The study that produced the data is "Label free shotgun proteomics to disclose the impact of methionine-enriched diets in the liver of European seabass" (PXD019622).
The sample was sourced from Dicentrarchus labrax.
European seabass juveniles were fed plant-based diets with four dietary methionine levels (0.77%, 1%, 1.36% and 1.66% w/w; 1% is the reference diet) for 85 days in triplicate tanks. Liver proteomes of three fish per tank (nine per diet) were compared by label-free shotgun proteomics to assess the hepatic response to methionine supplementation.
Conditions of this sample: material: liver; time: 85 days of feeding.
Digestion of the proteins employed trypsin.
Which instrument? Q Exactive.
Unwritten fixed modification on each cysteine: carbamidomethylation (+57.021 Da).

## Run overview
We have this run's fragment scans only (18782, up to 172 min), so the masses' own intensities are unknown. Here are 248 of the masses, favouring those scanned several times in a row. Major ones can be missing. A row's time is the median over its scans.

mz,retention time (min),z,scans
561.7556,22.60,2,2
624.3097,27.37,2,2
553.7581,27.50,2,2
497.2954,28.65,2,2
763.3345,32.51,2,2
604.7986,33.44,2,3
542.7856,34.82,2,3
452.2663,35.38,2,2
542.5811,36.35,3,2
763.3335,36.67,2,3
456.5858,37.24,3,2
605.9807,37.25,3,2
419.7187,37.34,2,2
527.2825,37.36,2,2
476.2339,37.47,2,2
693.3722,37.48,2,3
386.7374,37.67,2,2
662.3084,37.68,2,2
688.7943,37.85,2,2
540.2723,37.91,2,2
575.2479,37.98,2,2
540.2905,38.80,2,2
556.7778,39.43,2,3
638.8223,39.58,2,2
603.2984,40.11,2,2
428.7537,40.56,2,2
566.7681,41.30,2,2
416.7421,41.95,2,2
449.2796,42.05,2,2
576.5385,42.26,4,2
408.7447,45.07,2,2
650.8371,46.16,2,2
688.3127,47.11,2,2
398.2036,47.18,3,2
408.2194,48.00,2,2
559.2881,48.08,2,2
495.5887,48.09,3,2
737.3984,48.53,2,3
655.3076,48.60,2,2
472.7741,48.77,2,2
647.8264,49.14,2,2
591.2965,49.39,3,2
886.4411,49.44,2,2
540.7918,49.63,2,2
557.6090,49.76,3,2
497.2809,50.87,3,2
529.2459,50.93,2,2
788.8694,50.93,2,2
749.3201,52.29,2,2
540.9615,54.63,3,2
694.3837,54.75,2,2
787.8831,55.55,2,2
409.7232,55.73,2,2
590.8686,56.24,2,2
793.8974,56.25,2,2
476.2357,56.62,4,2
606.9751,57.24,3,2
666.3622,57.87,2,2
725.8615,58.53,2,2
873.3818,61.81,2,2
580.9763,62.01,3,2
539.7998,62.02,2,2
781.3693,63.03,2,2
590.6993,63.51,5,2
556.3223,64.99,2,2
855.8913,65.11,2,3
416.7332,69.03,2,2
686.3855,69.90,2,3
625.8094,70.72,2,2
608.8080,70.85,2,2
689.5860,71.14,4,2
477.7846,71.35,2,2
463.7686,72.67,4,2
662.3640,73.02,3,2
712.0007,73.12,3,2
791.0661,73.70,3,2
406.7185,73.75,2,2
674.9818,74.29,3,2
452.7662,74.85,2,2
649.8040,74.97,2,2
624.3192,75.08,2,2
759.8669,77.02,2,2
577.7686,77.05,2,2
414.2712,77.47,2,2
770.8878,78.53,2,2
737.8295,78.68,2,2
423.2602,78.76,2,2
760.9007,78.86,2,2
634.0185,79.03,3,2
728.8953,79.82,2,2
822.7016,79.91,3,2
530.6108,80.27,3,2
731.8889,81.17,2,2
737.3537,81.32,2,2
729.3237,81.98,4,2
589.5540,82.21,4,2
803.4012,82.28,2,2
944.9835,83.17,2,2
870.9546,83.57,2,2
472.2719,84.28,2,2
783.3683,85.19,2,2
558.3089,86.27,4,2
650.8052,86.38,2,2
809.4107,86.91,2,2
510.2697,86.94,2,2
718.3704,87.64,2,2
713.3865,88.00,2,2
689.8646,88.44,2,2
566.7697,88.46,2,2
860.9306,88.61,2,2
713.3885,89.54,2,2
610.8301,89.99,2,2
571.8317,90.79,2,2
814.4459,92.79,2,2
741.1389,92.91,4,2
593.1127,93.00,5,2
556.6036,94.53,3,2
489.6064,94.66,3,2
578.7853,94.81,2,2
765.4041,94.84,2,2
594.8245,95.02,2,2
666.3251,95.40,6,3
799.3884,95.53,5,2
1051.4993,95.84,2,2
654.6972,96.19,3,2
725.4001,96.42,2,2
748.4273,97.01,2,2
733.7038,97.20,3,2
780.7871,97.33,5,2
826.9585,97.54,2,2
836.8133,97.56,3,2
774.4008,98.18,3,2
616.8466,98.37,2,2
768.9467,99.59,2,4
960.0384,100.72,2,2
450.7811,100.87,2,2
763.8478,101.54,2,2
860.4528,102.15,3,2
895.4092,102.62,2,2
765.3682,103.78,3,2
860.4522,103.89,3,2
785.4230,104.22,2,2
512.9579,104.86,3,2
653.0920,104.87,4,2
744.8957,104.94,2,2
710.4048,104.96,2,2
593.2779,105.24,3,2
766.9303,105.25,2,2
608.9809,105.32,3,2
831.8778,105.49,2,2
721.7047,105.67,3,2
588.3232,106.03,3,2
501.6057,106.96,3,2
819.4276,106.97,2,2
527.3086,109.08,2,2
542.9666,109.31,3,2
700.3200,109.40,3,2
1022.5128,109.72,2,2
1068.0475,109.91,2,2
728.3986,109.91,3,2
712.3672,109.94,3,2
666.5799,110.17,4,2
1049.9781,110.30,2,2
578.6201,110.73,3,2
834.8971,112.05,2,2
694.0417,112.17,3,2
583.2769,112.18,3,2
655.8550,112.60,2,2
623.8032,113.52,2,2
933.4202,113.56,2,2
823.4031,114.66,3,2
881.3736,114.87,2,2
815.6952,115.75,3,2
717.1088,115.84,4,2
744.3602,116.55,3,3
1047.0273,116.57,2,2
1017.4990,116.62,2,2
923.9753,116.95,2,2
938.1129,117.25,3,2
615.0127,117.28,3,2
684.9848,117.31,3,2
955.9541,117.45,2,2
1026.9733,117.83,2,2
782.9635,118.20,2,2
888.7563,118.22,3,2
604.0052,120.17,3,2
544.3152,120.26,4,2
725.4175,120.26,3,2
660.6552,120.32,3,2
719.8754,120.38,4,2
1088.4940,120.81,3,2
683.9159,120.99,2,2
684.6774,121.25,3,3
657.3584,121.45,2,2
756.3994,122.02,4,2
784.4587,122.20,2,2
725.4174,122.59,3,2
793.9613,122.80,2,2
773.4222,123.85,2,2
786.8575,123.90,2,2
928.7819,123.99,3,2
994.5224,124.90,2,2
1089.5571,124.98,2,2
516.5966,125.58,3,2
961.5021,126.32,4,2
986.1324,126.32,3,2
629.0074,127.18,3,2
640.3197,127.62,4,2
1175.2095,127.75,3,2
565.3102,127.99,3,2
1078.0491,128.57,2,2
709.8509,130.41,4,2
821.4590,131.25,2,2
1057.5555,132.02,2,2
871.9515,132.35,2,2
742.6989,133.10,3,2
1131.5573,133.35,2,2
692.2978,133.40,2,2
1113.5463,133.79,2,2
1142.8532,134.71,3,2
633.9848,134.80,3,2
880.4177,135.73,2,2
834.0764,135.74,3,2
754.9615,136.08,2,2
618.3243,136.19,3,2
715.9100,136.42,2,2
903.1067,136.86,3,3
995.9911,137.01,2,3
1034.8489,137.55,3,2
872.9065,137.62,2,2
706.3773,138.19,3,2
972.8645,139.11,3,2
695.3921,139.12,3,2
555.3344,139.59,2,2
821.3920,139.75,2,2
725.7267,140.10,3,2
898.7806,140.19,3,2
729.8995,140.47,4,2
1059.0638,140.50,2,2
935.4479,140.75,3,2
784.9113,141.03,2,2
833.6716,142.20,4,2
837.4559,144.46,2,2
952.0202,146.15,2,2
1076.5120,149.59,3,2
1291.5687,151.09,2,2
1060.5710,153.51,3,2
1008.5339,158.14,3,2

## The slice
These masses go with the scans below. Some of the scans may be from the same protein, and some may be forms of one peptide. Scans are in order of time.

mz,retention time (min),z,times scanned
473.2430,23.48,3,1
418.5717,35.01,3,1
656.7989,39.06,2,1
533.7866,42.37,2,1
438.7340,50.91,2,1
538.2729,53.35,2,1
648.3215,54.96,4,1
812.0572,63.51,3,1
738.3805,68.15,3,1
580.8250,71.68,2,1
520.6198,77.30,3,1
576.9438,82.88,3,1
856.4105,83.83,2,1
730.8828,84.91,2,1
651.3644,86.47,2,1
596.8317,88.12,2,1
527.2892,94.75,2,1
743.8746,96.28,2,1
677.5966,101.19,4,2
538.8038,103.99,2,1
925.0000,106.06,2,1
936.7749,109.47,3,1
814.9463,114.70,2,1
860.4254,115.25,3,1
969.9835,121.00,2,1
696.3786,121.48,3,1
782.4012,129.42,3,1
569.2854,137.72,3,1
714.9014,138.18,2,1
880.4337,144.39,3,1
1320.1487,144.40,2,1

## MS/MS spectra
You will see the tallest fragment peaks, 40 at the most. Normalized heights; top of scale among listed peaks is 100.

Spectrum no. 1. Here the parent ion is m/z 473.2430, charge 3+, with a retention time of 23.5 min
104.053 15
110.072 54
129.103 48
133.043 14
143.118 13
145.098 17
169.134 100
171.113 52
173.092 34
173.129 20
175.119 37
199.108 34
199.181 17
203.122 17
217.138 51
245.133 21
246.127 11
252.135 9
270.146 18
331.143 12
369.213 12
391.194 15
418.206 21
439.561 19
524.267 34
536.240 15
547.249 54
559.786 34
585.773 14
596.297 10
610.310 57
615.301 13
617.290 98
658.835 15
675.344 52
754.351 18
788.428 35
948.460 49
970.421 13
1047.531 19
Likeliest peptide: TPTAVCLKENER [high]
Ions assigned: 175.119 is y1 +R | 418.206 is y3 +NE | 547.249 is y4 +E | 675.344 is y5 +K | 788.428 is y6 +L | 948.460 is y7 +C | 1047.531 is y8 +V | 524.267 is y8 2+ | 559.786 is y9 2+ +A | 610.310 is y10 2+ +T | 658.835 is y11 2+ +P | 439.561 is y11 3+ | 199.108 is b2 +TP | 171.113 is a2 | 145.098 is internal TA-CO | 173.092 is internal TA | 252.135 is internal PTA-H2O | 270.146 is internal PTA | 331.143 is internal AVC | 369.213 is internal PTAV | 133.043 is imm(C(cam))
Likely also present: LMVTSEHPESER [z=3] - 245.133 is b2 | 391.194 is y3 | 617.290 is y5 | 754.351 is y6 | 970.421 is y8

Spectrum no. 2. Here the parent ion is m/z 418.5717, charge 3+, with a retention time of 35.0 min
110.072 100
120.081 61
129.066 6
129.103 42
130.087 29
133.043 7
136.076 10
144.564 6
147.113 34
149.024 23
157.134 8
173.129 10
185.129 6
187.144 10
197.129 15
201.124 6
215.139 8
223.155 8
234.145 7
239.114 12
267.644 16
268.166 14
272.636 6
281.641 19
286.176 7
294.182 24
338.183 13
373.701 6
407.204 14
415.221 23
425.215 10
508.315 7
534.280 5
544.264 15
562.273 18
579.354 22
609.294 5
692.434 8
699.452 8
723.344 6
Likeliest peptide: HTVSHIATLFK [high]
Ions assigned: 147.113 is y1 +K | 294.182 is y2 +F | 508.315 is y4 +TL | 579.354 is y5 +A | 692.434 is y6 +I | 239.114 is b2 +HT | 338.183 is b3 +V | 425.215 is b4 +S | 562.273 is b5 +H | 281.641 is b5 2+ | 373.701 is b7 2+ +IA | 129.103 is y1-H2O | 130.087 is y1-NH3 | 407.204 is b4-H2O | 544.264 is b5-H2O | 272.636 is b5-H2O 2+ | 415.221 is b8-H2O 2+ | 534.280 is a5 | 157.134 is internal IA-CO | 173.129 is internal TV-CO | 185.129 is internal IA | 187.144 is internal TL-CO | 197.129 is internal TL-H2O | 201.124 is internal TV | 215.139 is internal TL | 268.166 is internal IAT-H2O | 286.176 is internal IAT | 110.072 is imm(H) | 120.081 is imm(F)

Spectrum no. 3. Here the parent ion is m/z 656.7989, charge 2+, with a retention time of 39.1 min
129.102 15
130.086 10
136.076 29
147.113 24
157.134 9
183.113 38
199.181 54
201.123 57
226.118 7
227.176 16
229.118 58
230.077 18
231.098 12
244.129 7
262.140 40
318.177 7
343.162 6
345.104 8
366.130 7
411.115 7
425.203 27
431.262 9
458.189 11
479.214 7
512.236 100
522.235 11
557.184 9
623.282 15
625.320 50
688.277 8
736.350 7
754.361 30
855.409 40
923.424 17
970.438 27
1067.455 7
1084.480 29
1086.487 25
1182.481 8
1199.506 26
Likeliest peptide: LDNDTEISYDK [high]
Ions assigned: 147.113 is y1 +K | 262.140 is y2 +D | 425.203 is y3 +Y | 512.236 is y4 +S | 625.320 is y5 +I | 754.361 is y6 +E | 855.409 is y7 +T | 970.438 is y8 +D | 1084.480 is y9 +N | 1199.506 is y10 +D | 229.118 is b2 +LD | 343.162 is b3 +N | 458.189 is b4 +D | 688.277 is b6 +TE | 129.102 is y1-H2O | 130.086 is y1-NH3 | 244.129 is y2-H2O | 736.350 is y6-H2O | 1067.455 is y9-NH3 | 1182.481 is y10-NH3 | 201.123 is a2 | 230.077 is internal DN | 231.098 is internal TE | 345.104 is internal DND | 366.130 is internal SYD | 479.214 is internal ISYD | 136.076 is imm(Y)
Likely also present: IIYGGSVTGGTCK [z=2] - 227.176 is b2 | 522.235 is y5 | 623.282 is y6 | 923.424 is y10 | 1086.487 is y11

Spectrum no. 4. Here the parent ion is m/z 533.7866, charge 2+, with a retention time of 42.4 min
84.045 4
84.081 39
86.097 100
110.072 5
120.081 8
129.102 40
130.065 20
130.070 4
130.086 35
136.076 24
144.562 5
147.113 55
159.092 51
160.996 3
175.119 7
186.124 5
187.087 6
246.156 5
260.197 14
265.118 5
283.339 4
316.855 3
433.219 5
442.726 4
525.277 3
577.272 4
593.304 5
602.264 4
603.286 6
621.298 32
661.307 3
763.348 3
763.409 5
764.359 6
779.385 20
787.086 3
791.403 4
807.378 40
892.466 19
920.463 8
Likeliest peptide: RFESTWIK [high]
Ions assigned: 147.113 is y1 +K | 260.197 is y2 +I | 433.219 is b3 +RFE | 621.298 is b5 +ST | 807.378 is b6 +W | 920.463 is b7 +I | 129.102 is y1-H2O | 130.086 is y1-NH3 | 603.286 is b5-H2O | 593.304 is a5 | 779.385 is a6 | 892.466 is a7 | 525.277 is precursor-NH3 2+ | 84.045 is imm(E-H2O) | 84.081 is imm(K-NH3) | 86.097 is imm(L/I) | 120.081 is imm(F) | 159.092 is imm(W)

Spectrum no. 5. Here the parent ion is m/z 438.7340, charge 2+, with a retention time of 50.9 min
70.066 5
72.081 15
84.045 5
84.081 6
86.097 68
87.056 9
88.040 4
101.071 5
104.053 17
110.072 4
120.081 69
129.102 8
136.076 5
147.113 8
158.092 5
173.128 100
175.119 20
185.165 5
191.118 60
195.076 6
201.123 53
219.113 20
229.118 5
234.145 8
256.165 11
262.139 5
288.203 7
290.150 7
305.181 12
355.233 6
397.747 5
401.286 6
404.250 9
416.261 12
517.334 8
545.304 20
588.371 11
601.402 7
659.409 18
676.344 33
Likeliest peptide: SLMEQLR [high]
Ions assigned: 175.119 is y1 +R | 288.203 is y2 +L | 416.261 is y3 +Q | 545.304 is y4 +E | 676.344 is y5 +M | 201.123 is b2 +SL | 158.092 is y1-NH3 | 173.128 is a2 | 84.045 is imm(E-H2O) | 86.097 is imm(L/I) | 101.071 is imm(Q) | 104.053 is imm(M)
Likely also present: AFAALVASK [z=2] - 147.113 is y1 | 219.113 is b2 | 234.145 is y2 | 290.150 is b3 | 305.181 is y3 | 404.250 is y4 | 517.334 is y5 | 588.371 is y6 | 659.409 is y7

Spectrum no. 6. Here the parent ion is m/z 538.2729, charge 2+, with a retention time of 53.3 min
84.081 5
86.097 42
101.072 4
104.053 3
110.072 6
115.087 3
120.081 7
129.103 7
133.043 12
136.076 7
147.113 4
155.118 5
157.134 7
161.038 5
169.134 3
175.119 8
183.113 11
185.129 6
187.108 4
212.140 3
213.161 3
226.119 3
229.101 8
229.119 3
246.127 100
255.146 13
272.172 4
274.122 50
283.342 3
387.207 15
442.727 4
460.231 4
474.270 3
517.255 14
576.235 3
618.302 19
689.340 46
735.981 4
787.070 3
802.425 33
Likeliest peptide: CLIATGGMPR [high]
Ions assigned: 175.119 is y1 +R | 272.172 is y2 +P | 460.231 is y4 +GM | 517.255 is y5 +G | 618.302 is y6 +T | 689.340 is y7 +A | 802.425 is y8 +I | 274.122 is b2 +CL | 387.207 is b3 +I | 255.146 is y2-NH3 | 133.043 is a1 | 246.127 is a2 | 157.134 is internal IA-CO | 185.129 is internal IA | 229.101 is internal MP | 86.097 is imm(L/I) | 104.053 is imm(M)

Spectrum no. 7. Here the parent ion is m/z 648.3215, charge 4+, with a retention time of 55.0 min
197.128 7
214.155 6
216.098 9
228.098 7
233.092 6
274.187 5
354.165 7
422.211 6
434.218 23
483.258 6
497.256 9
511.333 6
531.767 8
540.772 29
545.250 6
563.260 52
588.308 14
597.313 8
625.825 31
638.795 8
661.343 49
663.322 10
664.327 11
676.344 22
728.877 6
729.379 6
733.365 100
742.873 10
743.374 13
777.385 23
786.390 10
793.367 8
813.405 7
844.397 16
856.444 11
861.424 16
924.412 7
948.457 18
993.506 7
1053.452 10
Likeliest peptide: RILQACGGHSIGAYSASQGIECVR [high]
Ions assigned: 274.187 is y2 +VR | 434.218 is y3 +C | 563.260 is y4 +E | 676.344 is y5 +I | 733.365 is y6 +G | 861.424 is y7 +Q | 948.457 is y8 +S | 511.333 is b4 | 856.444 is b8 | 993.506 is b9 +H | 497.256 is b9 2+ | 540.772 is b10 2+ +S | 597.313 is b11 2+ +I | 625.825 is b12 2+ +G | 661.343 is b13 2+ +A | 742.873 is b14 2+ +Y | 786.390 is b15 2+ +S | 545.250 is y4-H2O | 844.397 is y7-NH3 | 422.211 is y7-H2O 2+ | 531.767 is b10-H2O 2+ | 588.308 is b11-H2O 2+ | 777.385 is b15-H2O 2+ | 216.098 is internal SQ | 743.374 is b14 2+ iso1

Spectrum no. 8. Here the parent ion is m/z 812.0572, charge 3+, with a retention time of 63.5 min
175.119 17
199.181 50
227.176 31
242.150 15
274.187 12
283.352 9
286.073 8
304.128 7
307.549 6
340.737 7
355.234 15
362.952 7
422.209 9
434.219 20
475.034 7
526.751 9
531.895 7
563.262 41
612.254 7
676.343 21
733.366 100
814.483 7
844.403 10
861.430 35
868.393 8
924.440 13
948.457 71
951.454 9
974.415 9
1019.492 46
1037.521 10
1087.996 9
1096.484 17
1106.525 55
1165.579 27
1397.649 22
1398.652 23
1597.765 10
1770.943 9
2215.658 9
Relative to scan 7, this peptide measures about 156.11 Da lighter. The peaks in common include scan 7's y2, y3, y4, y5, y6, y7 and y8. Moved by the same mass: scan 7's b4 to 355.234 (b3 here).
Likeliest peptide: ILQACGGHSIGAYSASQGIECVR [high]
Ions assigned: 175.119 is y1 +R | 274.187 is y2 +V | 434.219 is y3 +C | 563.262 is y4 +E | 676.343 is y5 +I | 733.366 is y6 +G | 861.430 is y7 +Q | 948.457 is y8 +S | 1019.492 is y9 +A | 1106.525 is y10 +S | 1397.649 is y13 +GAY | 1597.765 is y15 +SI | 227.176 is b2 +IL | 355.234 is b3 +Q | 924.440 is b9 | 1037.521 is b10 +I | 1165.579 is b12 +GA | 844.403 is y7-NH3 | 422.209 is y7-H2O 2+ | 1398.652 is b14-NH3 | 199.181 is a2 | 242.150 is internal LQ

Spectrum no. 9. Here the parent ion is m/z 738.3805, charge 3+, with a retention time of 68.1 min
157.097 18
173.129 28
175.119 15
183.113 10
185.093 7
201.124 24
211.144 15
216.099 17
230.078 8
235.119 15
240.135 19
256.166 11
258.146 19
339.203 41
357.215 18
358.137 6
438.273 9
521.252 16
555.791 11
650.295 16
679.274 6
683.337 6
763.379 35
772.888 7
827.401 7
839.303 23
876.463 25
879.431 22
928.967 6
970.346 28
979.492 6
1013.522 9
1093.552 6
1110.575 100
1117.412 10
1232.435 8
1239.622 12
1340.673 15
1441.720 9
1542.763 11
Likeliest peptide: VGVTVSQTTTEPHLLESCVR [high]
Ions assigned: 175.119 is y1 +R | 521.252 is y4 +SCV | 650.295 is y5 +E | 763.379 is y6 +L | 876.463 is y7 +L | 1013.522 is y8 +H | 1110.575 is y9 +P | 555.791 is y9 2+ | 1239.622 is y10 +E | 1340.673 is y11 +T | 1441.720 is y12 +T | 1542.763 is y13 +T | 879.431 is y15 2+ +SQ | 928.967 is y16 2+ +V | 979.492 is y17 2+ +T | 157.097 is b2 +VG | 256.166 is b3 +V | 357.215 is b4 +T | 1093.552 is y9-NH3 | 827.401 is y14-NH3 2+ | 339.203 is b4-H2O | 438.273 is b5-H2O | 173.129 is internal VT-CO | 183.113 is internal VT-H2O | 201.124 is internal VT | 216.099 is internal SQ | 235.119 is internal PH | 240.135 is internal GVT-H2O | 258.146 is internal GVT
Likely also present: GANDFMCDEMER [z=2] - 358.137 is b4 | 679.274 is y5 | 839.303 is y6 | 970.346 is y7 | 1117.412 is y8 | 1232.435 is y9

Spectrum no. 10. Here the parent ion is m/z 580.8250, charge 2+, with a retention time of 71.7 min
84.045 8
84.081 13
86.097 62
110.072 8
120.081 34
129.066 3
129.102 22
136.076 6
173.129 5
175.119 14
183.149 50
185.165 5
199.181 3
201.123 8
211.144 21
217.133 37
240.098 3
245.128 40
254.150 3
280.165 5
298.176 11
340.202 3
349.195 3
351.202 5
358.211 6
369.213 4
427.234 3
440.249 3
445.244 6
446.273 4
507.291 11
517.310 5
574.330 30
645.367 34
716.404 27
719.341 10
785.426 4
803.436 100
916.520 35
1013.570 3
Likeliest peptide: MLSALLSGVNR [very low]
Ions assigned: 175.119 is y1 +R | 445.244 is y4 +GVN | 645.367 is y6 +LS | 916.520 is y9 +SAL | 245.128 is b2 +ML | 716.404 is b7 | 217.133 is a2 | 86.097 is imm(L/I)

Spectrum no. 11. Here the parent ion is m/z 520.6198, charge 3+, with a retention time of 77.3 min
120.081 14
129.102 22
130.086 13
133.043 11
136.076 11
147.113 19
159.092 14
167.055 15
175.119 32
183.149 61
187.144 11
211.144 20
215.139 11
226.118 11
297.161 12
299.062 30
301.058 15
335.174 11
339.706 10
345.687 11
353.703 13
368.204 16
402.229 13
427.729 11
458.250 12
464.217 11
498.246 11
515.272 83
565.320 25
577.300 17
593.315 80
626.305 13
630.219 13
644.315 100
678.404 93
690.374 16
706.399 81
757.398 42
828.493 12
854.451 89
Likeliest peptide: GGPRPQLPIEGPWR [high]
Ions assigned: 175.119 is y1 +R | 458.250 is y3 +PW | 515.272 is y4 +G | 644.315 is y5 +E | 757.398 is y6 +I | 854.451 is y7 +P | 427.729 is y7 2+ | 368.204 is b4 | 593.315 is b6 +PQ | 297.161 is b6 2+ | 706.399 is b7 +L | 353.703 is b7 2+ | 402.229 is b8 2+ +P | 498.246 is y4-NH3 | 626.305 is y5-H2O | 565.320 is a6 | 678.404 is a7 | 183.149 is internal LP-CO | 211.144 is internal LP | 226.118 is internal PQ | 159.092 is imm(W)

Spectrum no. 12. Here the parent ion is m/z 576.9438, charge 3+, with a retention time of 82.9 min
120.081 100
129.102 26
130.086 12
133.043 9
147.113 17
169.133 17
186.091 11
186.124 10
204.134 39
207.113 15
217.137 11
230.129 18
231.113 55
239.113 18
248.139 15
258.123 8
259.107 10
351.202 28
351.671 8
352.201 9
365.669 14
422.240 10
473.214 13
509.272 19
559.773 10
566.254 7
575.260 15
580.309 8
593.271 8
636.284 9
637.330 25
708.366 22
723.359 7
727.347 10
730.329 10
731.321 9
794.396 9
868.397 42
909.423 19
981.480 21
Likeliest peptide: QFSFTHICAGASAFGK [high]
Ions assigned: 147.113 is y1 +K | 204.134 is y2 +G | 351.202 is y3 +F | 422.240 is y4 +A | 509.272 is y5 +S | 580.309 is y6 +A | 637.330 is y7 +G | 708.366 is y8 +A | 868.397 is y9 +C | 981.480 is y10 +I | 559.773 is y11 2+ +H | 727.347 is y14 2+ +SFT | 575.260 is b10 2+ | 129.102 is y1-H2O | 130.086 is y1-NH3 | 186.124 is y2-H2O | 258.123 is b2-H2O | 259.107 is b2-NH3 | 593.271 is b5-H2O | 730.329 is b6-H2O | 731.321 is b6-NH3 | 365.669 is b6-H2O 2+ | 566.254 is b10-H2O 2+ | 248.139 is a2 | 239.113 is internal TH | 473.214 is internal SFTH | 120.081 is imm(F) | 133.043 is imm(C(cam))

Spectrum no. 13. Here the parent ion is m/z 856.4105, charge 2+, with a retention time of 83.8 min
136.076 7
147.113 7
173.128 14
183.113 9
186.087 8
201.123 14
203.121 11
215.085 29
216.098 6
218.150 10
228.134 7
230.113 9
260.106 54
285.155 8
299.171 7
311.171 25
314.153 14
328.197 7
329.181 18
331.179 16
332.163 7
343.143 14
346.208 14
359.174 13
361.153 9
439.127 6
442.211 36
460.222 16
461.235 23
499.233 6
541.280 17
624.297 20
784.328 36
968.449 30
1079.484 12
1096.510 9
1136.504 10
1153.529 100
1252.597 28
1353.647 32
Likeliest peptide: GAMVTVGQLACYDQAK [high]
Ions assigned: 147.113 is y1 +K | 218.150 is y2 +A | 346.208 is y3 +Q | 461.235 is y4 +D | 624.297 is y5 +Y | 784.328 is y6 +C | 968.449 is y8 +LA | 1096.510 is y9 +Q | 1153.529 is y10 +G | 1252.597 is y11 +V | 1353.647 is y12 +T | 260.106 is b3 +GAM | 359.174 is b4 +V | 460.222 is b5 +T | 201.123 is y2-NH3 | 328.197 is y3-H2O | 329.181 is y3-NH3 | 1079.484 is y9-NH3 | 1136.504 is y10-NH3 | 442.211 is b5-H2O | 541.280 is b6-H2O | 331.179 is a4 | 186.087 is internal GQ | 285.155 is internal VGQ | 299.171 is internal GQL | 314.153 is internal MVT-H2O | 332.163 is internal MVT | 439.127 is internal CYD | 136.076 is imm(Y)

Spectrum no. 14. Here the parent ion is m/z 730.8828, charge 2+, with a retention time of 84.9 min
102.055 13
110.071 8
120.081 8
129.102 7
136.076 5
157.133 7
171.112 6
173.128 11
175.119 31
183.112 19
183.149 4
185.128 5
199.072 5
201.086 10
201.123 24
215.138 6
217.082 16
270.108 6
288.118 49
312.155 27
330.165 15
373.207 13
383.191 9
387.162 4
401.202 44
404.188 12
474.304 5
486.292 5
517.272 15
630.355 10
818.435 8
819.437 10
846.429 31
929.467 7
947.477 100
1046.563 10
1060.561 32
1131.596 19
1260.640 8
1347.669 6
Likeliest peptide: ISEAITDTLINDR [high]
Ions assigned: 175.119 is y1 +R | 404.188 is y3 +ND | 517.272 is y4 +I | 630.355 is y5 +L | 846.429 is y7 +DT | 947.477 is y8 +T | 1060.561 is y9 +I | 1131.596 is y10 +A | 1260.640 is y11 +E | 1347.669 is y12 +S | 201.123 is b2 +IS | 330.165 is b3 +E | 401.202 is b4 +A | 387.162 is y3-NH3 | 929.467 is y8-H2O | 183.112 is b2-H2O | 312.155 is b3-H2O | 383.191 is b4-H2O | 173.128 is a2 | 373.207 is a4 | 157.133 is internal AI-CO | 185.128 is internal AI | 199.072 is internal SE-H2O | 201.086 is internal EA | 215.138 is internal IT | 217.082 is internal SE | 270.108 is internal SEA-H2O | 288.118 is internal SEA | 102.055 is imm(E)

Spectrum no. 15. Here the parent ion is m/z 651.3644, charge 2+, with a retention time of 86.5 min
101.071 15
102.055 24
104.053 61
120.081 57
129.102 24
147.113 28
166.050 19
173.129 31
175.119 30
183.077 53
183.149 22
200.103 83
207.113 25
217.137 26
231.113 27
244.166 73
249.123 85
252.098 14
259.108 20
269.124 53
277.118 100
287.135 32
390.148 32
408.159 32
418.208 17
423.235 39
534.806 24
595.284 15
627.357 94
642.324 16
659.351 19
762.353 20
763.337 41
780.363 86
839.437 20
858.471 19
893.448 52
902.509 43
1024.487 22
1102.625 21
Likeliest peptide: AQSIGFNVQIPK [fairly high]
Ions assigned: 147.113 is y1 +K | 244.166 is y2 +P | 902.509 is y8 | 1102.625 is y10 +SI | 200.103 is b2 +AQ | 287.135 is b3 +S | 129.102 is y1-H2O | 183.077 is b2-NH3 | 269.124 is b3-H2O | 418.208 is internal GFNV | 101.071 is imm(Q) | 120.081 is imm(F)
Likely also present: EFMIQGGDFTR [z=2] - 175.119 is y1 | 277.118 is b2 | 408.159 is b3 | 423.235 is y3 | 595.284 is y5 | 780.363 is y7 | 893.448 is y8 | 1024.487 is y9

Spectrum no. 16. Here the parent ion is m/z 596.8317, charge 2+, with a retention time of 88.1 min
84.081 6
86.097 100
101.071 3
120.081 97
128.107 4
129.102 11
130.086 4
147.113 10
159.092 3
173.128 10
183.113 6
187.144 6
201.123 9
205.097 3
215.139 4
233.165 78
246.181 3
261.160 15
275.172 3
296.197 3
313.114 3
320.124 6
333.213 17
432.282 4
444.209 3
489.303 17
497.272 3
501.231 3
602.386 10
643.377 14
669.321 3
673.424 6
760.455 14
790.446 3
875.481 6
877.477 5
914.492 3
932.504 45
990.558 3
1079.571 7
Likeliest peptide: LFGDSALGVSVK [high]
Ions assigned: 147.113 is y1 +K | 246.181 is y2 +V | 333.213 is y3 +S | 432.282 is y4 +V | 489.303 is y5 +G | 602.386 is y6 +L | 673.424 is y7 +A | 760.455 is y8 +S | 875.481 is y9 +D | 932.504 is y10 +G | 1079.571 is y11 +F | 261.160 is b2 +LF | 129.102 is y1-H2O | 130.086 is y1-NH3 | 914.492 is y10-H2O | 233.165 is a2 | 205.097 is internal FG | 320.124 is internal FGD | 84.081 is imm(K-NH3) | 86.097 is imm(L/I) | 120.081 is imm(F)

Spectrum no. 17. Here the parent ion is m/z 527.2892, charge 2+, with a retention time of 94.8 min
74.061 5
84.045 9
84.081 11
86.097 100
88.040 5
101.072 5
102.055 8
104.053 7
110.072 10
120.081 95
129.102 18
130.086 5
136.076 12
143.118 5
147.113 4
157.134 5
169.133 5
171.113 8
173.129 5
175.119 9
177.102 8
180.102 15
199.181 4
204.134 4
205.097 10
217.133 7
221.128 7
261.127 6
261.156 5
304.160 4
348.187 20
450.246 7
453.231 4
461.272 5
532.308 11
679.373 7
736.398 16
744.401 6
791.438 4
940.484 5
Likeliest peptide: LGFGFAISGGK [high]
Ions assigned: 147.113 is y1 +K | 204.134 is y2 +G | 261.156 is y3 +G | 348.187 is y4 +S | 461.272 is y5 +I | 532.308 is y6 +A | 679.373 is y7 +F | 736.398 is y8 +G | 940.484 is y10 +GF | 171.113 is b2 +LG | 129.102 is y1-H2O | 130.086 is y1-NH3 | 143.118 is a2 | 177.102 is internal GF-CO | 205.097 is internal GF | 84.081 is imm(K-NH3) | 86.097 is imm(L/I) | 120.081 is imm(F)

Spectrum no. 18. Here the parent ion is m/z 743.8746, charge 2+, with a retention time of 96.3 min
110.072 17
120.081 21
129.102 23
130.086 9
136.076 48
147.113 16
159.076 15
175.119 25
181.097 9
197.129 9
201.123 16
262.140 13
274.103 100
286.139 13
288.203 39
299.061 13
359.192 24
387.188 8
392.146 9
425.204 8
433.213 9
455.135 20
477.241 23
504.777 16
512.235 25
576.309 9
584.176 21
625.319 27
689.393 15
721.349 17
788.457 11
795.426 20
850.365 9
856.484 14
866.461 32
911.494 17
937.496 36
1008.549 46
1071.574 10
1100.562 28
Likeliest peptide: TGDIYAAGILSYDK [high]
Ions assigned: 147.113 is y1 +K | 262.140 is y2 +D | 425.204 is y3 +Y | 512.235 is y4 +S | 625.319 is y5 +L | 795.426 is y7 +GI | 866.461 is y8 +A | 937.496 is y9 +A | 1100.562 is y10 +Y | 159.076 is b2 +TG | 274.103 is b3 +D | 387.188 is b4 +I | 129.102 is y1-H2O | 130.086 is y1-NH3 | 359.192 is a4 | 201.123 is internal LS | 286.139 is internal GDI | 136.076 is imm(Y)

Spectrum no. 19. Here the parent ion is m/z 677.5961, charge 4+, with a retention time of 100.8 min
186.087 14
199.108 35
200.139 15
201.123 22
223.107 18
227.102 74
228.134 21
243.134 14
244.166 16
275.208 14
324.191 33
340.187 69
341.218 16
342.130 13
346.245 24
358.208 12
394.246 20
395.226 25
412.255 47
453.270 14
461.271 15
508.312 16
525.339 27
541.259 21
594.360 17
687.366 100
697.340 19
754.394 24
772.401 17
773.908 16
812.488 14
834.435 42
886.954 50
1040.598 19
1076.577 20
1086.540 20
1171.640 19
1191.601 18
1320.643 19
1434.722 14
Likeliest peptide: QVLALCSYPELLEDNKFPEDAKK [high]
Ions assigned: 275.208 is y2 +KK | 346.245 is y3 +A | 461.271 is y4 +D | 687.366 is y6 +PE | 834.435 is y7 +F | 1076.577 is y9 +NK | 1191.601 is y10 +D | 1320.643 is y11 +E | 773.908 is y13 2+ +LL | 886.954 is y15 2+ +PE | 228.134 is b2 +QV | 341.218 is b3 +L | 412.255 is b4 +A | 525.339 is b5 +L | 772.401 is b7 +CS | 324.191 is b3-NH3 | 394.246 is b4-H2O | 395.226 is b4-NH3 | 508.312 is b5-NH3 | 754.394 is b7-H2O | 200.139 is a2 | 199.108 is internal PE-CO | 227.102 is internal PE | 243.134 is internal EL | 340.187 is internal PEL | 342.130 is internal PED | 453.270 is internal PELL | 541.259 is internal PEDAK | 697.340 is internal PELLED

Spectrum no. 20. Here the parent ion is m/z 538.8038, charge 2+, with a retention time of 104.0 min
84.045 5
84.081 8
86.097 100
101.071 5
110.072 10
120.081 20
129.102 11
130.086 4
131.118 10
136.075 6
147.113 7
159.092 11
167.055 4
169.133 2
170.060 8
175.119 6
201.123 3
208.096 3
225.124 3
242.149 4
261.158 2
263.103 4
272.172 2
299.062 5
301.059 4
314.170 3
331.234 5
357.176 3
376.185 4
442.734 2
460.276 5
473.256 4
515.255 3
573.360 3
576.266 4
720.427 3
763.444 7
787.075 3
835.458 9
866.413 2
Likeliest peptide: IQDFLEALK [high]
Ions assigned: 147.113 is y1 +K | 331.234 is y3 +AL | 460.276 is y4 +E | 573.360 is y5 +L | 720.427 is y6 +F | 835.458 is y7 +D | 242.149 is b2 +IQ | 357.176 is b3 +D | 129.102 is y1-H2O | 130.086 is y1-NH3 | 473.256 is y8-H2O 2+ | 225.124 is b2-NH3 | 261.158 is internal FL | 263.103 is internal DF | 314.170 is internal LEA | 376.185 is internal DFL | 84.045 is imm(E-H2O) | 84.081 is imm(K-NH3) | 86.097 is imm(L/I) | 101.071 is imm(Q) | 120.081 is imm(F)

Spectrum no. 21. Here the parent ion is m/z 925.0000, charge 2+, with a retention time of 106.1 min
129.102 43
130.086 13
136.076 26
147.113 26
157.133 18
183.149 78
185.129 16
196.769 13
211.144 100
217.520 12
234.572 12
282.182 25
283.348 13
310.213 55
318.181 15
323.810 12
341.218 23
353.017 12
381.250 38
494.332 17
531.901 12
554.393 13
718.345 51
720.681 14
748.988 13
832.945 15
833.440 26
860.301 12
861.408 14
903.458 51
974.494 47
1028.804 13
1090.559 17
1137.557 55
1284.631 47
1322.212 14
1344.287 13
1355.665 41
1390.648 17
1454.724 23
Likeliest peptide: LAPIVAFYAGKPDMLDK [high]
Ions assigned: 147.113 is y1 +K | 718.345 is y6 | 903.458 is y8 +GK | 974.494 is y9 +A | 1137.557 is y10 +Y | 1284.631 is y11 +F | 1355.665 is y12 +A | 1454.724 is y13 +V | 832.945 is y15 2+ +PI | 185.129 is b2 +LA | 282.182 is b3 +P | 494.332 is b5 +IV | 129.102 is y1-H2O | 130.086 is y1-NH3 | 157.133 is a2 | 183.149 is internal PI-CO | 211.144 is internal PI | 310.213 is internal PIV | 318.181 is internal VAF | 381.250 is internal APIV | 136.076 is imm(Y) | 833.440 is y15 2+ iso1

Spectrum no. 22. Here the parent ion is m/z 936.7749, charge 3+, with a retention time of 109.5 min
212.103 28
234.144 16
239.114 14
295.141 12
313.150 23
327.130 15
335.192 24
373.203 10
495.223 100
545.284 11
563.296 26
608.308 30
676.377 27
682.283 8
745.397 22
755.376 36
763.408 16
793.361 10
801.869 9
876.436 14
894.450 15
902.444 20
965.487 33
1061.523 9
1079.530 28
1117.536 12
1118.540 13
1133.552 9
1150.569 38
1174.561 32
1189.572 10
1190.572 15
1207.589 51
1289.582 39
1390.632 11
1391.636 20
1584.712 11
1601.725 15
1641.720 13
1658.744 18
Likeliest peptide: HTGPGILSMANAGPNTN[+0.9840]GSQFFICTSK [high]
Ions assigned: 234.144 is y2 +SK | 335.192 is y3 +T | 495.223 is y4 +C | 608.308 is y5 +I | 755.376 is y6 +F | 902.444 is y7 +F | 1117.536 is y9 +SQ | 1174.561 is y10 +G | 1289.582 is y11 +N[+0.9840] | 1390.632 is y12 +T | 1601.725 is y14 +PN | 1658.744 is y15 +G | 239.114 is b2 +HT | 563.296 is b6 | 676.377 is b7 +L | 763.408 is b8 +S | 894.450 is b9 +M | 965.487 is b10 +A | 1079.530 is b11 +N | 1150.569 is b12 +A | 1207.589 is b13 +G | 1584.712 is y14-NH3 | 1641.720 is y15-NH3 | 545.284 is b6-H2O | 745.397 is b8-H2O | 373.203 is b8-H2O 2+ | 876.436 is b9-H2O | 1061.523 is b11-H2O | 1189.572 is b13-H2O | 1190.572 is b13-NH3 | 212.103 is internal PN | 295.141 is internal FF | 313.150 is internal PNT | 1118.540 is y9 iso1

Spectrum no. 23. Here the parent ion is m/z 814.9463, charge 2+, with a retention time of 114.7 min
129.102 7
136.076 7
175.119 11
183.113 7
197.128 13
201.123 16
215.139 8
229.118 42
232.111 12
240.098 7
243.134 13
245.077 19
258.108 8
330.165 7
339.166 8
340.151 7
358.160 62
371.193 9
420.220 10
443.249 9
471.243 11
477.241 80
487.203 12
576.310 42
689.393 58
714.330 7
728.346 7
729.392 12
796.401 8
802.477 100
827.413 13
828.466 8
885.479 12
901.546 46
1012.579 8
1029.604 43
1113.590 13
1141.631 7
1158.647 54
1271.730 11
Likeliest peptide: LDEIEQVILVGGSTR [high]
Ions assigned: 175.119 is y1 +R | 420.220 is y4 +GST | 477.241 is y5 +G | 576.310 is y6 +V | 689.393 is y7 +L | 802.477 is y8 +I | 901.546 is y9 +V | 1029.604 is y10 +Q | 1158.647 is y11 +E | 1271.730 is y12 +I | 229.118 is b2 +LD | 358.160 is b3 +E | 471.243 is b4 +I | 728.346 is b6 +EQ | 827.413 is b7 +V | 1012.579 is y10-NH3 | 340.151 is b3-H2O | 201.123 is a2 | 330.165 is a3 | 443.249 is a4 | 215.139 is internal EI-CO | 240.098 is internal EQ-H2O | 243.134 is internal EI | 245.077 is internal DE | 258.108 is internal EQ | 371.193 is internal IEQ | 487.203 is internal DEIE

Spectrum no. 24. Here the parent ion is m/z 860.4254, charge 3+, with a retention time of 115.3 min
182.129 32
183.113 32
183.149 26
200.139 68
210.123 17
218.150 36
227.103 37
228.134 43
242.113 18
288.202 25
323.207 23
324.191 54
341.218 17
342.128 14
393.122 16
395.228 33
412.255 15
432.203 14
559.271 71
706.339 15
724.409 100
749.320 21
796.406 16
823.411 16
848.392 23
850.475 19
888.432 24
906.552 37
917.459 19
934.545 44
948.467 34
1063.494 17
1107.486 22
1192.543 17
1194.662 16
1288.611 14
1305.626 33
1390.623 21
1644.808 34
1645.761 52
Against scan 19, this peptide measures about 128.10 Da lighter. The peaks in common include scan 19's b2, b3 and b4. Shifted by that mass: scan 19's y3 to 218.150 (y2 here), y6 to 559.271 (y5 here), y7 to 706.339 (y6 here), y9 to 948.467 (y8 here), y10 to 1063.494 (y9 here).
Likeliest peptide: QVLALCSYPELLEDNKFPEDAK [high]
Ions assigned: 218.150 is y2 +AK | 559.271 is y5 +PED | 706.339 is y6 +F | 948.467 is y8 +NK | 1063.494 is y9 +D | 1192.543 is y10 +E | 1305.626 is y11 +L | 1644.808 is y14 +PEL | 228.134 is b2 +QV | 341.218 is b3 +L | 412.255 is b4 +A | 1288.611 is y11-NH3 | 210.123 is b2-H2O | 323.207 is b3-H2O | 324.191 is b3-NH3 | 395.228 is b4-NH3 | 917.459 is b8-H2O | 200.139 is a2 | 227.103 is internal PE | 342.128 is internal PED

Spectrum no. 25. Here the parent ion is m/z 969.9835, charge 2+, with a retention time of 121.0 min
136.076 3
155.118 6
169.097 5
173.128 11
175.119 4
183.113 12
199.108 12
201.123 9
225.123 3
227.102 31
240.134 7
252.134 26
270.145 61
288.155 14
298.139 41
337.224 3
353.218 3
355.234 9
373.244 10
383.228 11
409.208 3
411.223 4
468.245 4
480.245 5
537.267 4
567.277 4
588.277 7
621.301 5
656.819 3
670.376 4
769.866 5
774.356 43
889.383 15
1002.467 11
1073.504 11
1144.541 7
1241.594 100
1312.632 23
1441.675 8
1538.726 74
Likeliest peptide: LSSLPEAPAAIDWSYYR [high]
Ions assigned: 175.119 is y1 +R | 588.277 is y4 +SYY | 774.356 is y5 +W | 889.383 is y6 +D | 1002.467 is y7 +I | 1073.504 is y8 +A | 1144.541 is y9 +A | 1241.594 is y10 +P | 621.301 is y10 2+ | 1312.632 is y11 +A | 656.819 is y11 2+ | 1441.675 is y12 +E | 1538.726 is y13 +P | 769.866 is y13 2+ | 201.123 is b2 +LS | 288.155 is b3 +S | 183.113 is b2-H2O | 270.145 is b3-H2O | 383.228 is b4-H2O | 173.128 is a2 | 169.097 is internal AP | 199.108 is internal PE-CO | 227.102 is internal PE | 240.134 is internal APA | 298.139 is internal PEA | 353.218 is internal PAAI | 411.223 is internal LPEA | 468.245 is internal PAAID | 537.267 is internal PEAPAA | 136.076 is imm(Y)

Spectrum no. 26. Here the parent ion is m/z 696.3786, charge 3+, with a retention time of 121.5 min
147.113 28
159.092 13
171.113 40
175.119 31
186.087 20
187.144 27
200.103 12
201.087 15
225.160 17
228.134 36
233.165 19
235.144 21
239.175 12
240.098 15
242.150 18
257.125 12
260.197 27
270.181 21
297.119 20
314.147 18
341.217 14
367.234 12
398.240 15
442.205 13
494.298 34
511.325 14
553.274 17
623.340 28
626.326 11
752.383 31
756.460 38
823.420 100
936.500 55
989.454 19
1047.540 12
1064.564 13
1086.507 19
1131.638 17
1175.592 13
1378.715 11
Likeliest peptide: GLVQLAQGQQQLAEESFLK [high]
Ions assigned: 147.113 is y1 +K | 260.197 is y2 +L | 494.298 is y4 +SF | 623.340 is y5 +E | 752.383 is y6 +E | 823.420 is y7 +A | 936.500 is y8 +L | 1064.564 is y9 +Q | 171.113 is b2 +GL | 270.181 is b3 +V | 398.240 is b4 +Q | 511.325 is b5 +L | 1047.540 is y9-NH3 | 1175.592 is y10-NH3 | 186.087 is internal QG | 200.103 is internal AQ | 201.087 is internal AE | 228.134 is internal VQ | 242.150 is internal QL | 257.125 is internal QQ | 314.147 is internal QGQ | 341.217 is internal LVQ | 442.205 is internal QGQQ

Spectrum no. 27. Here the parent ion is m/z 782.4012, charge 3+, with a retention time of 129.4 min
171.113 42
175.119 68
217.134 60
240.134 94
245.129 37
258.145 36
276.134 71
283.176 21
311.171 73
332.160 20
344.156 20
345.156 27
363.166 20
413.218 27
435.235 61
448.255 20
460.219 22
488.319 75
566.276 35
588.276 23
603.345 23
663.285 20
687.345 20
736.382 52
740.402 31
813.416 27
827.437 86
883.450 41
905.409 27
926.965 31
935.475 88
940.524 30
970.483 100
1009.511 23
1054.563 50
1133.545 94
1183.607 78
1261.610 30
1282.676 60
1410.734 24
Likeliest peptide: GLSAFPFSQQVENLSHDSLIR [high]
Ions assigned: 175.119 is y1 +R | 488.319 is y4 +SLI | 603.345 is y5 +D | 740.402 is y6 +H | 827.437 is y7 +S | 940.524 is y8 +L | 1054.563 is y9 +N | 1183.607 is y10 +E | 1282.676 is y11 +V | 1410.734 is y12 +Q | 813.416 is y14 2+ +SQ | 171.113 is b2 +GL | 258.145 is b3 +S | 926.965 is y16-NH3 2+ | 240.134 is b3-H2O | 311.171 is b4-H2O | 217.134 is internal FP-CO | 245.129 is internal FP | 332.160 is internal PFS | 344.156 is internal SQQ | 345.156 is internal FSQ-H2O | 363.166 is internal FSQ | 460.219 is internal PFSQ | 588.276 is internal PFSQQ | 687.345 is internal PFSQQV
Likely also present: GVFQYSFGLMPYR [z=2] - 435.235 is y3 | 566.276 is y4 | 736.382 is y6 | 883.450 is y7 | 970.483 is y8 | 1133.545 is y9 | 1261.610 is y10

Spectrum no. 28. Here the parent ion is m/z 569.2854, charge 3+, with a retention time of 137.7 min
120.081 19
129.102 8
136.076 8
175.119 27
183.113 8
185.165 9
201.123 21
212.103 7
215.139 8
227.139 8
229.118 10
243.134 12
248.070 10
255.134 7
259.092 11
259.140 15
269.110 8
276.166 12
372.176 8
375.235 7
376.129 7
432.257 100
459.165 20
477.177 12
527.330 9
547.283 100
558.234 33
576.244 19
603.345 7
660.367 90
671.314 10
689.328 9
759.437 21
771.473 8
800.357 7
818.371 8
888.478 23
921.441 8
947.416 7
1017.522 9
Likeliest peptide: SCQTVLEEVLDGVTR [high]
Ions assigned: 175.119 is y1 +R | 276.166 is y2 +T | 375.235 is y3 +V | 432.257 is y4 +G | 547.283 is y5 +D | 660.367 is y6 +L | 759.437 is y7 +V | 888.478 is y8 +E | 1017.522 is y9 +E | 248.070 is b2 +SC | 376.129 is b3 +Q | 477.177 is b4 +T | 576.244 is b5 +V | 689.328 is b6 +L | 818.371 is b7 +E | 947.416 is b8 +E | 259.140 is y2-NH3 | 459.165 is b4-H2O | 558.234 is b5-H2O | 671.314 is b6-H2O | 800.357 is b7-H2O | 183.113 is internal TV-H2O | 201.123 is internal TV | 215.139 is internal LE-CO | 229.118 is internal EV | 243.134 is internal LE | 259.092 is internal EE | 372.176 is internal LEE

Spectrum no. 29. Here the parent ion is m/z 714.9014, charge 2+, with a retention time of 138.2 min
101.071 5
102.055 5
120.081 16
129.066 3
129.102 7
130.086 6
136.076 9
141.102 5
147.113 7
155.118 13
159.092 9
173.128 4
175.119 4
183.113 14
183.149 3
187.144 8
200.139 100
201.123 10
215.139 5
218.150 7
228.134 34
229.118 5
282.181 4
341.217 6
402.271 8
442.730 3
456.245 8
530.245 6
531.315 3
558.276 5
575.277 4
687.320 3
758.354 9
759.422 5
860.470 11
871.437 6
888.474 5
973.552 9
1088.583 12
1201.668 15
Likeliest peptide: NILDITDLEAIAK [high]
Ions assigned: 147.113 is y1 +K | 218.150 is y2 +A | 402.271 is y4 +AI | 531.315 is y5 +E | 759.422 is y7 +DL | 860.470 is y8 +T | 973.552 is y9 +I | 1088.583 is y10 +D | 1201.668 is y11 +L | 228.134 is b2 +NI | 341.217 is b3 +L | 456.245 is b4 +D | 129.102 is y1-H2O | 130.086 is y1-NH3 | 201.123 is y2-NH3 | 200.139 is a2 | 187.144 is internal IT-CO | 215.139 is internal IT | 229.118 is internal LD | 102.055 is imm(E)

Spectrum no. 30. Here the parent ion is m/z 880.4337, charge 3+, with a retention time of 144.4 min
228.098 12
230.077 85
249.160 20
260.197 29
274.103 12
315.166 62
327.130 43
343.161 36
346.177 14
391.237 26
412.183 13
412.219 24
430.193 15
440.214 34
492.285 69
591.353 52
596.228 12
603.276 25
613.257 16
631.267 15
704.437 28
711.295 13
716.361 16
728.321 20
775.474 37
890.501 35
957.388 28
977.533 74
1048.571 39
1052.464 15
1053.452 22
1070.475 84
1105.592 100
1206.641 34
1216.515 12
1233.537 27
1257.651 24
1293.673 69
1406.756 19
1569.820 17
Likeliest peptide: DGGISSNPDNIYLSTGASDAIVTMLK [high]
Ions assigned: 260.197 is y2 +LK | 391.237 is y3 +M | 492.285 is y4 +T | 591.353 is y5 +V | 704.437 is y6 +I | 775.474 is y7 +A | 890.501 is y8 +D | 977.533 is y9 +S | 1048.571 is y10 +A | 1105.592 is y11 +G | 1206.641 is y12 +T | 1293.673 is y13 +S | 1406.756 is y14 +L | 1569.820 is y15 +Y | 230.077 is b3 +DGG | 343.161 is b4 +I | 430.193 is b5 +S | 631.267 is b7 +SN | 728.321 is b8 +P | 957.388 is b10 +DN | 1070.475 is b11 +I | 1233.537 is b12 +Y | 412.183 is b5-H2O | 613.257 is b7-H2O | 711.295 is b8-NH3 | 1052.464 is b11-H2O | 1053.452 is b11-NH3 | 1216.515 is b12-NH3 | 315.166 is a4 | 603.276 is a7 | 274.103 is internal ASD | 327.130 is internal NPD | 346.177 is internal TML | 440.214 is internal PDNI | 716.361 is internal PDNIYL

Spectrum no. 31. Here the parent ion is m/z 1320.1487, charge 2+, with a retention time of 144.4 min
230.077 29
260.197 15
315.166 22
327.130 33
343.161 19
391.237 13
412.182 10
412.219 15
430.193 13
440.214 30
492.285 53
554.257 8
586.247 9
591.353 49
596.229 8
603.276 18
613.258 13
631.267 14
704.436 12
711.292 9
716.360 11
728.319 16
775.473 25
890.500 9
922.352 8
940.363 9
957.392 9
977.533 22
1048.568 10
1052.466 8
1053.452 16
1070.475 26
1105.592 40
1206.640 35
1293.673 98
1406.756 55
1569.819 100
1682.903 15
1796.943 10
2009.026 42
Same neutral mass as scan 30, at another charge and at about the same time. Shared peaks include scan 30's y8, y9, y10, y11, y12, y13, y14 and y15.
Likeliest peptide: DGGISSNPDNIYLSTGASDAIVTMLK [high]
Ions assigned: 260.197 is y2 +LK | 391.237 is y3 +M | 492.285 is y4 +T | 591.353 is y5 +V | 704.436 is y6 +I | 775.473 is y7 +A | 890.500 is y8 +D | 977.533 is y9 +S | 1048.568 is y10 +A | 1105.592 is y11 +G | 1206.640 is y12 +T | 1293.673 is y13 +S | 1406.756 is y14 +L | 1569.819 is y15 +Y | 1682.903 is y16 +I | 1796.943 is y17 +N | 2009.026 is y19 +PD | 230.077 is b3 +DGG | 343.161 is b4 +I | 430.193 is b5 +S | 631.267 is b7 +SN | 728.319 is b8 +P | 957.392 is b10 +DN | 1070.475 is b11 +I | 412.182 is b5-H2O | 613.258 is b7-H2O | 711.292 is b8-NH3 | 940.363 is b10-NH3 | 1052.466 is b11-H2O | 1053.452 is b11-NH3 | 315.166 is a4 | 603.276 is a7 | 327.130 is internal NPD | 440.214 is internal PDNI | 716.360 is internal PDNIYL

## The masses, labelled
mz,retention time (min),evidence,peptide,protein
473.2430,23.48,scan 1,TPTAVCLKENER,hyou1
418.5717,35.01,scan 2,HTVSHIATLFK,iars2
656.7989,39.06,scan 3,LDNDTEISYDK,aifm1
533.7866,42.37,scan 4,RFESTWIK,Direct IAP-binding protein with low pI (A0A8P4G9I4)
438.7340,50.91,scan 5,SLMEQLR,Glutamine--tRNA ligase (A0A8C4GPJ8)
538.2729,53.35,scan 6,CLIATGGMPR,aifm1
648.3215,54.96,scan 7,RILQACGGHSIGAYSASQGIECVR,si:ch211-217a12.1
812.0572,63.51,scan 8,ILQACGGHSIGAYSASQGIECVR,si:ch211-217a12.1
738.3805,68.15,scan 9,VGVTVSQTTTEPHLLESCVR,Glutamine--tRNA ligase (A0A8C4GPJ8)
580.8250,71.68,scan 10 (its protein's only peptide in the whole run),MLSALLSGVNR (only a guess),"cebpz, if the peptide is right (rests on one peptide)"
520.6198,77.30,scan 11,GGPRPQLPIEGPWR,Crystallin J1C (A0A8C4I4B9)
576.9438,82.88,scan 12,QFSFTHICAGASAFGK,etfa
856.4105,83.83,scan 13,GAMVTVGQLACYDQAK,slc25a10b
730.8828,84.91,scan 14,ISEAITDTLINDR,Si:ch211-11k18.4 (A0A8C4ILF0)
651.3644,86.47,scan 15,AQSIGFNVQIPK,itih2
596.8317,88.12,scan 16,LFGDSALGVSVK,hyou1
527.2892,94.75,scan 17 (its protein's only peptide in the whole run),LGFGFAISGGK,tjp3 (rests on one peptide)
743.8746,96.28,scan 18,TGDIYAAGILSYDK,Haptoglobin (A0A1Z1ED57)
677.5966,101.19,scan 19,QVLALCSYPELLEDNKFPEDAKK,si:ch211-217a12.1
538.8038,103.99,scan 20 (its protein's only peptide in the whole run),IQDFLEALK,dhdds (rests on one peptide)
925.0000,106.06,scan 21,LAPIVAFYAGKPDMLDK,Crystallin J1C (A0A8C4I4B9)
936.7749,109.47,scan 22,HTGPGILSMANAGPNTN[+0.9840]GSQFFICTSK,Peptidyl-prolyl cis-trans isomerase (A0A8C4HRW5)
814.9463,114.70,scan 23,LDEIEQVILVGGSTR,hyou1
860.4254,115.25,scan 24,QVLALCSYPELLEDNKFPEDAK,si:ch211-217a12.1
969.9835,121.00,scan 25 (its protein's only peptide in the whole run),LSSLPEAPAAIDWSYYR,"ATP synthase subunit d, mitochondrial (A0A8C4GH83) (rests on one peptide)"
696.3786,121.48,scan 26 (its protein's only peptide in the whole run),GLVQLAQGQQQLAEESFLK,skic3 (rests on one peptide)
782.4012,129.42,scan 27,GLSAFPFSQQVENLSHDSLIR,Direct IAP-binding protein with low pI (A0A8P4G9I4)
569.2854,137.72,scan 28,SCQTVLEEVLDGVTR,iars2
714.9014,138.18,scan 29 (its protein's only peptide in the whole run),NILDITDLEAIAK,Family with sequence similarity 120 member A (A0A8C4P0L3) (rests on one peptide)
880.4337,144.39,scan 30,DGGISSNPDNIYLSTGASDAIVTMLK,si:ch211-217a12.1
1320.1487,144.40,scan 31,DGGISSNPDNIYLSTGASDAIVTMLK,si:ch211-217a12.1

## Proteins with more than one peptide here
- Scans 1, 16 and 23: 3 peptides of Hypoxia up-regulated protein 1 (hyou1, A0A8C4DSY5). These scans cover residues 61-84 and 365-379 of its 986 residues.
- Scans 2 and 28: 2 peptides of Isoleucine--tRNA ligase, mitochondrial (iars2, A0A8C4GS66). These scans cover residues 548-558 and 844-858 of its 1039 residues.
- Scans 3 and 6: 2 peptides of Apoptosis-inducing factor 1, mitochondrial (aifm1, A0A8C4I295). These scans cover residues 405-425 of its 771 residues.
- Scans 4 and 27: 2 peptides of Direct IAP-binding protein with low pI (LOC127362293, A0A8P4G9I4). These scans cover residues 79-99 and 176-183 of its 274 residues.
- Scans 5 and 9: 2 peptides of Glutamine--tRNA ligase (A0A8C4GPJ8). These scans cover residues 221-227 and 541-560 of its 779 residues.
- Scans 7, 8, 19, 24, 30 and 31: 5 peptides of Alanine aminotransferase 1 (si:ch211-217a12.1, A0A8C4NQU9). These scans cover residues 137-159, 163-186 and 197-222 of its 549 residues.
- Scans 11 and 21: 2 peptides of Crystallin J1C (A0A8C4I4B9). These scans cover residues 114-127 and 159-175 of its 315 residues.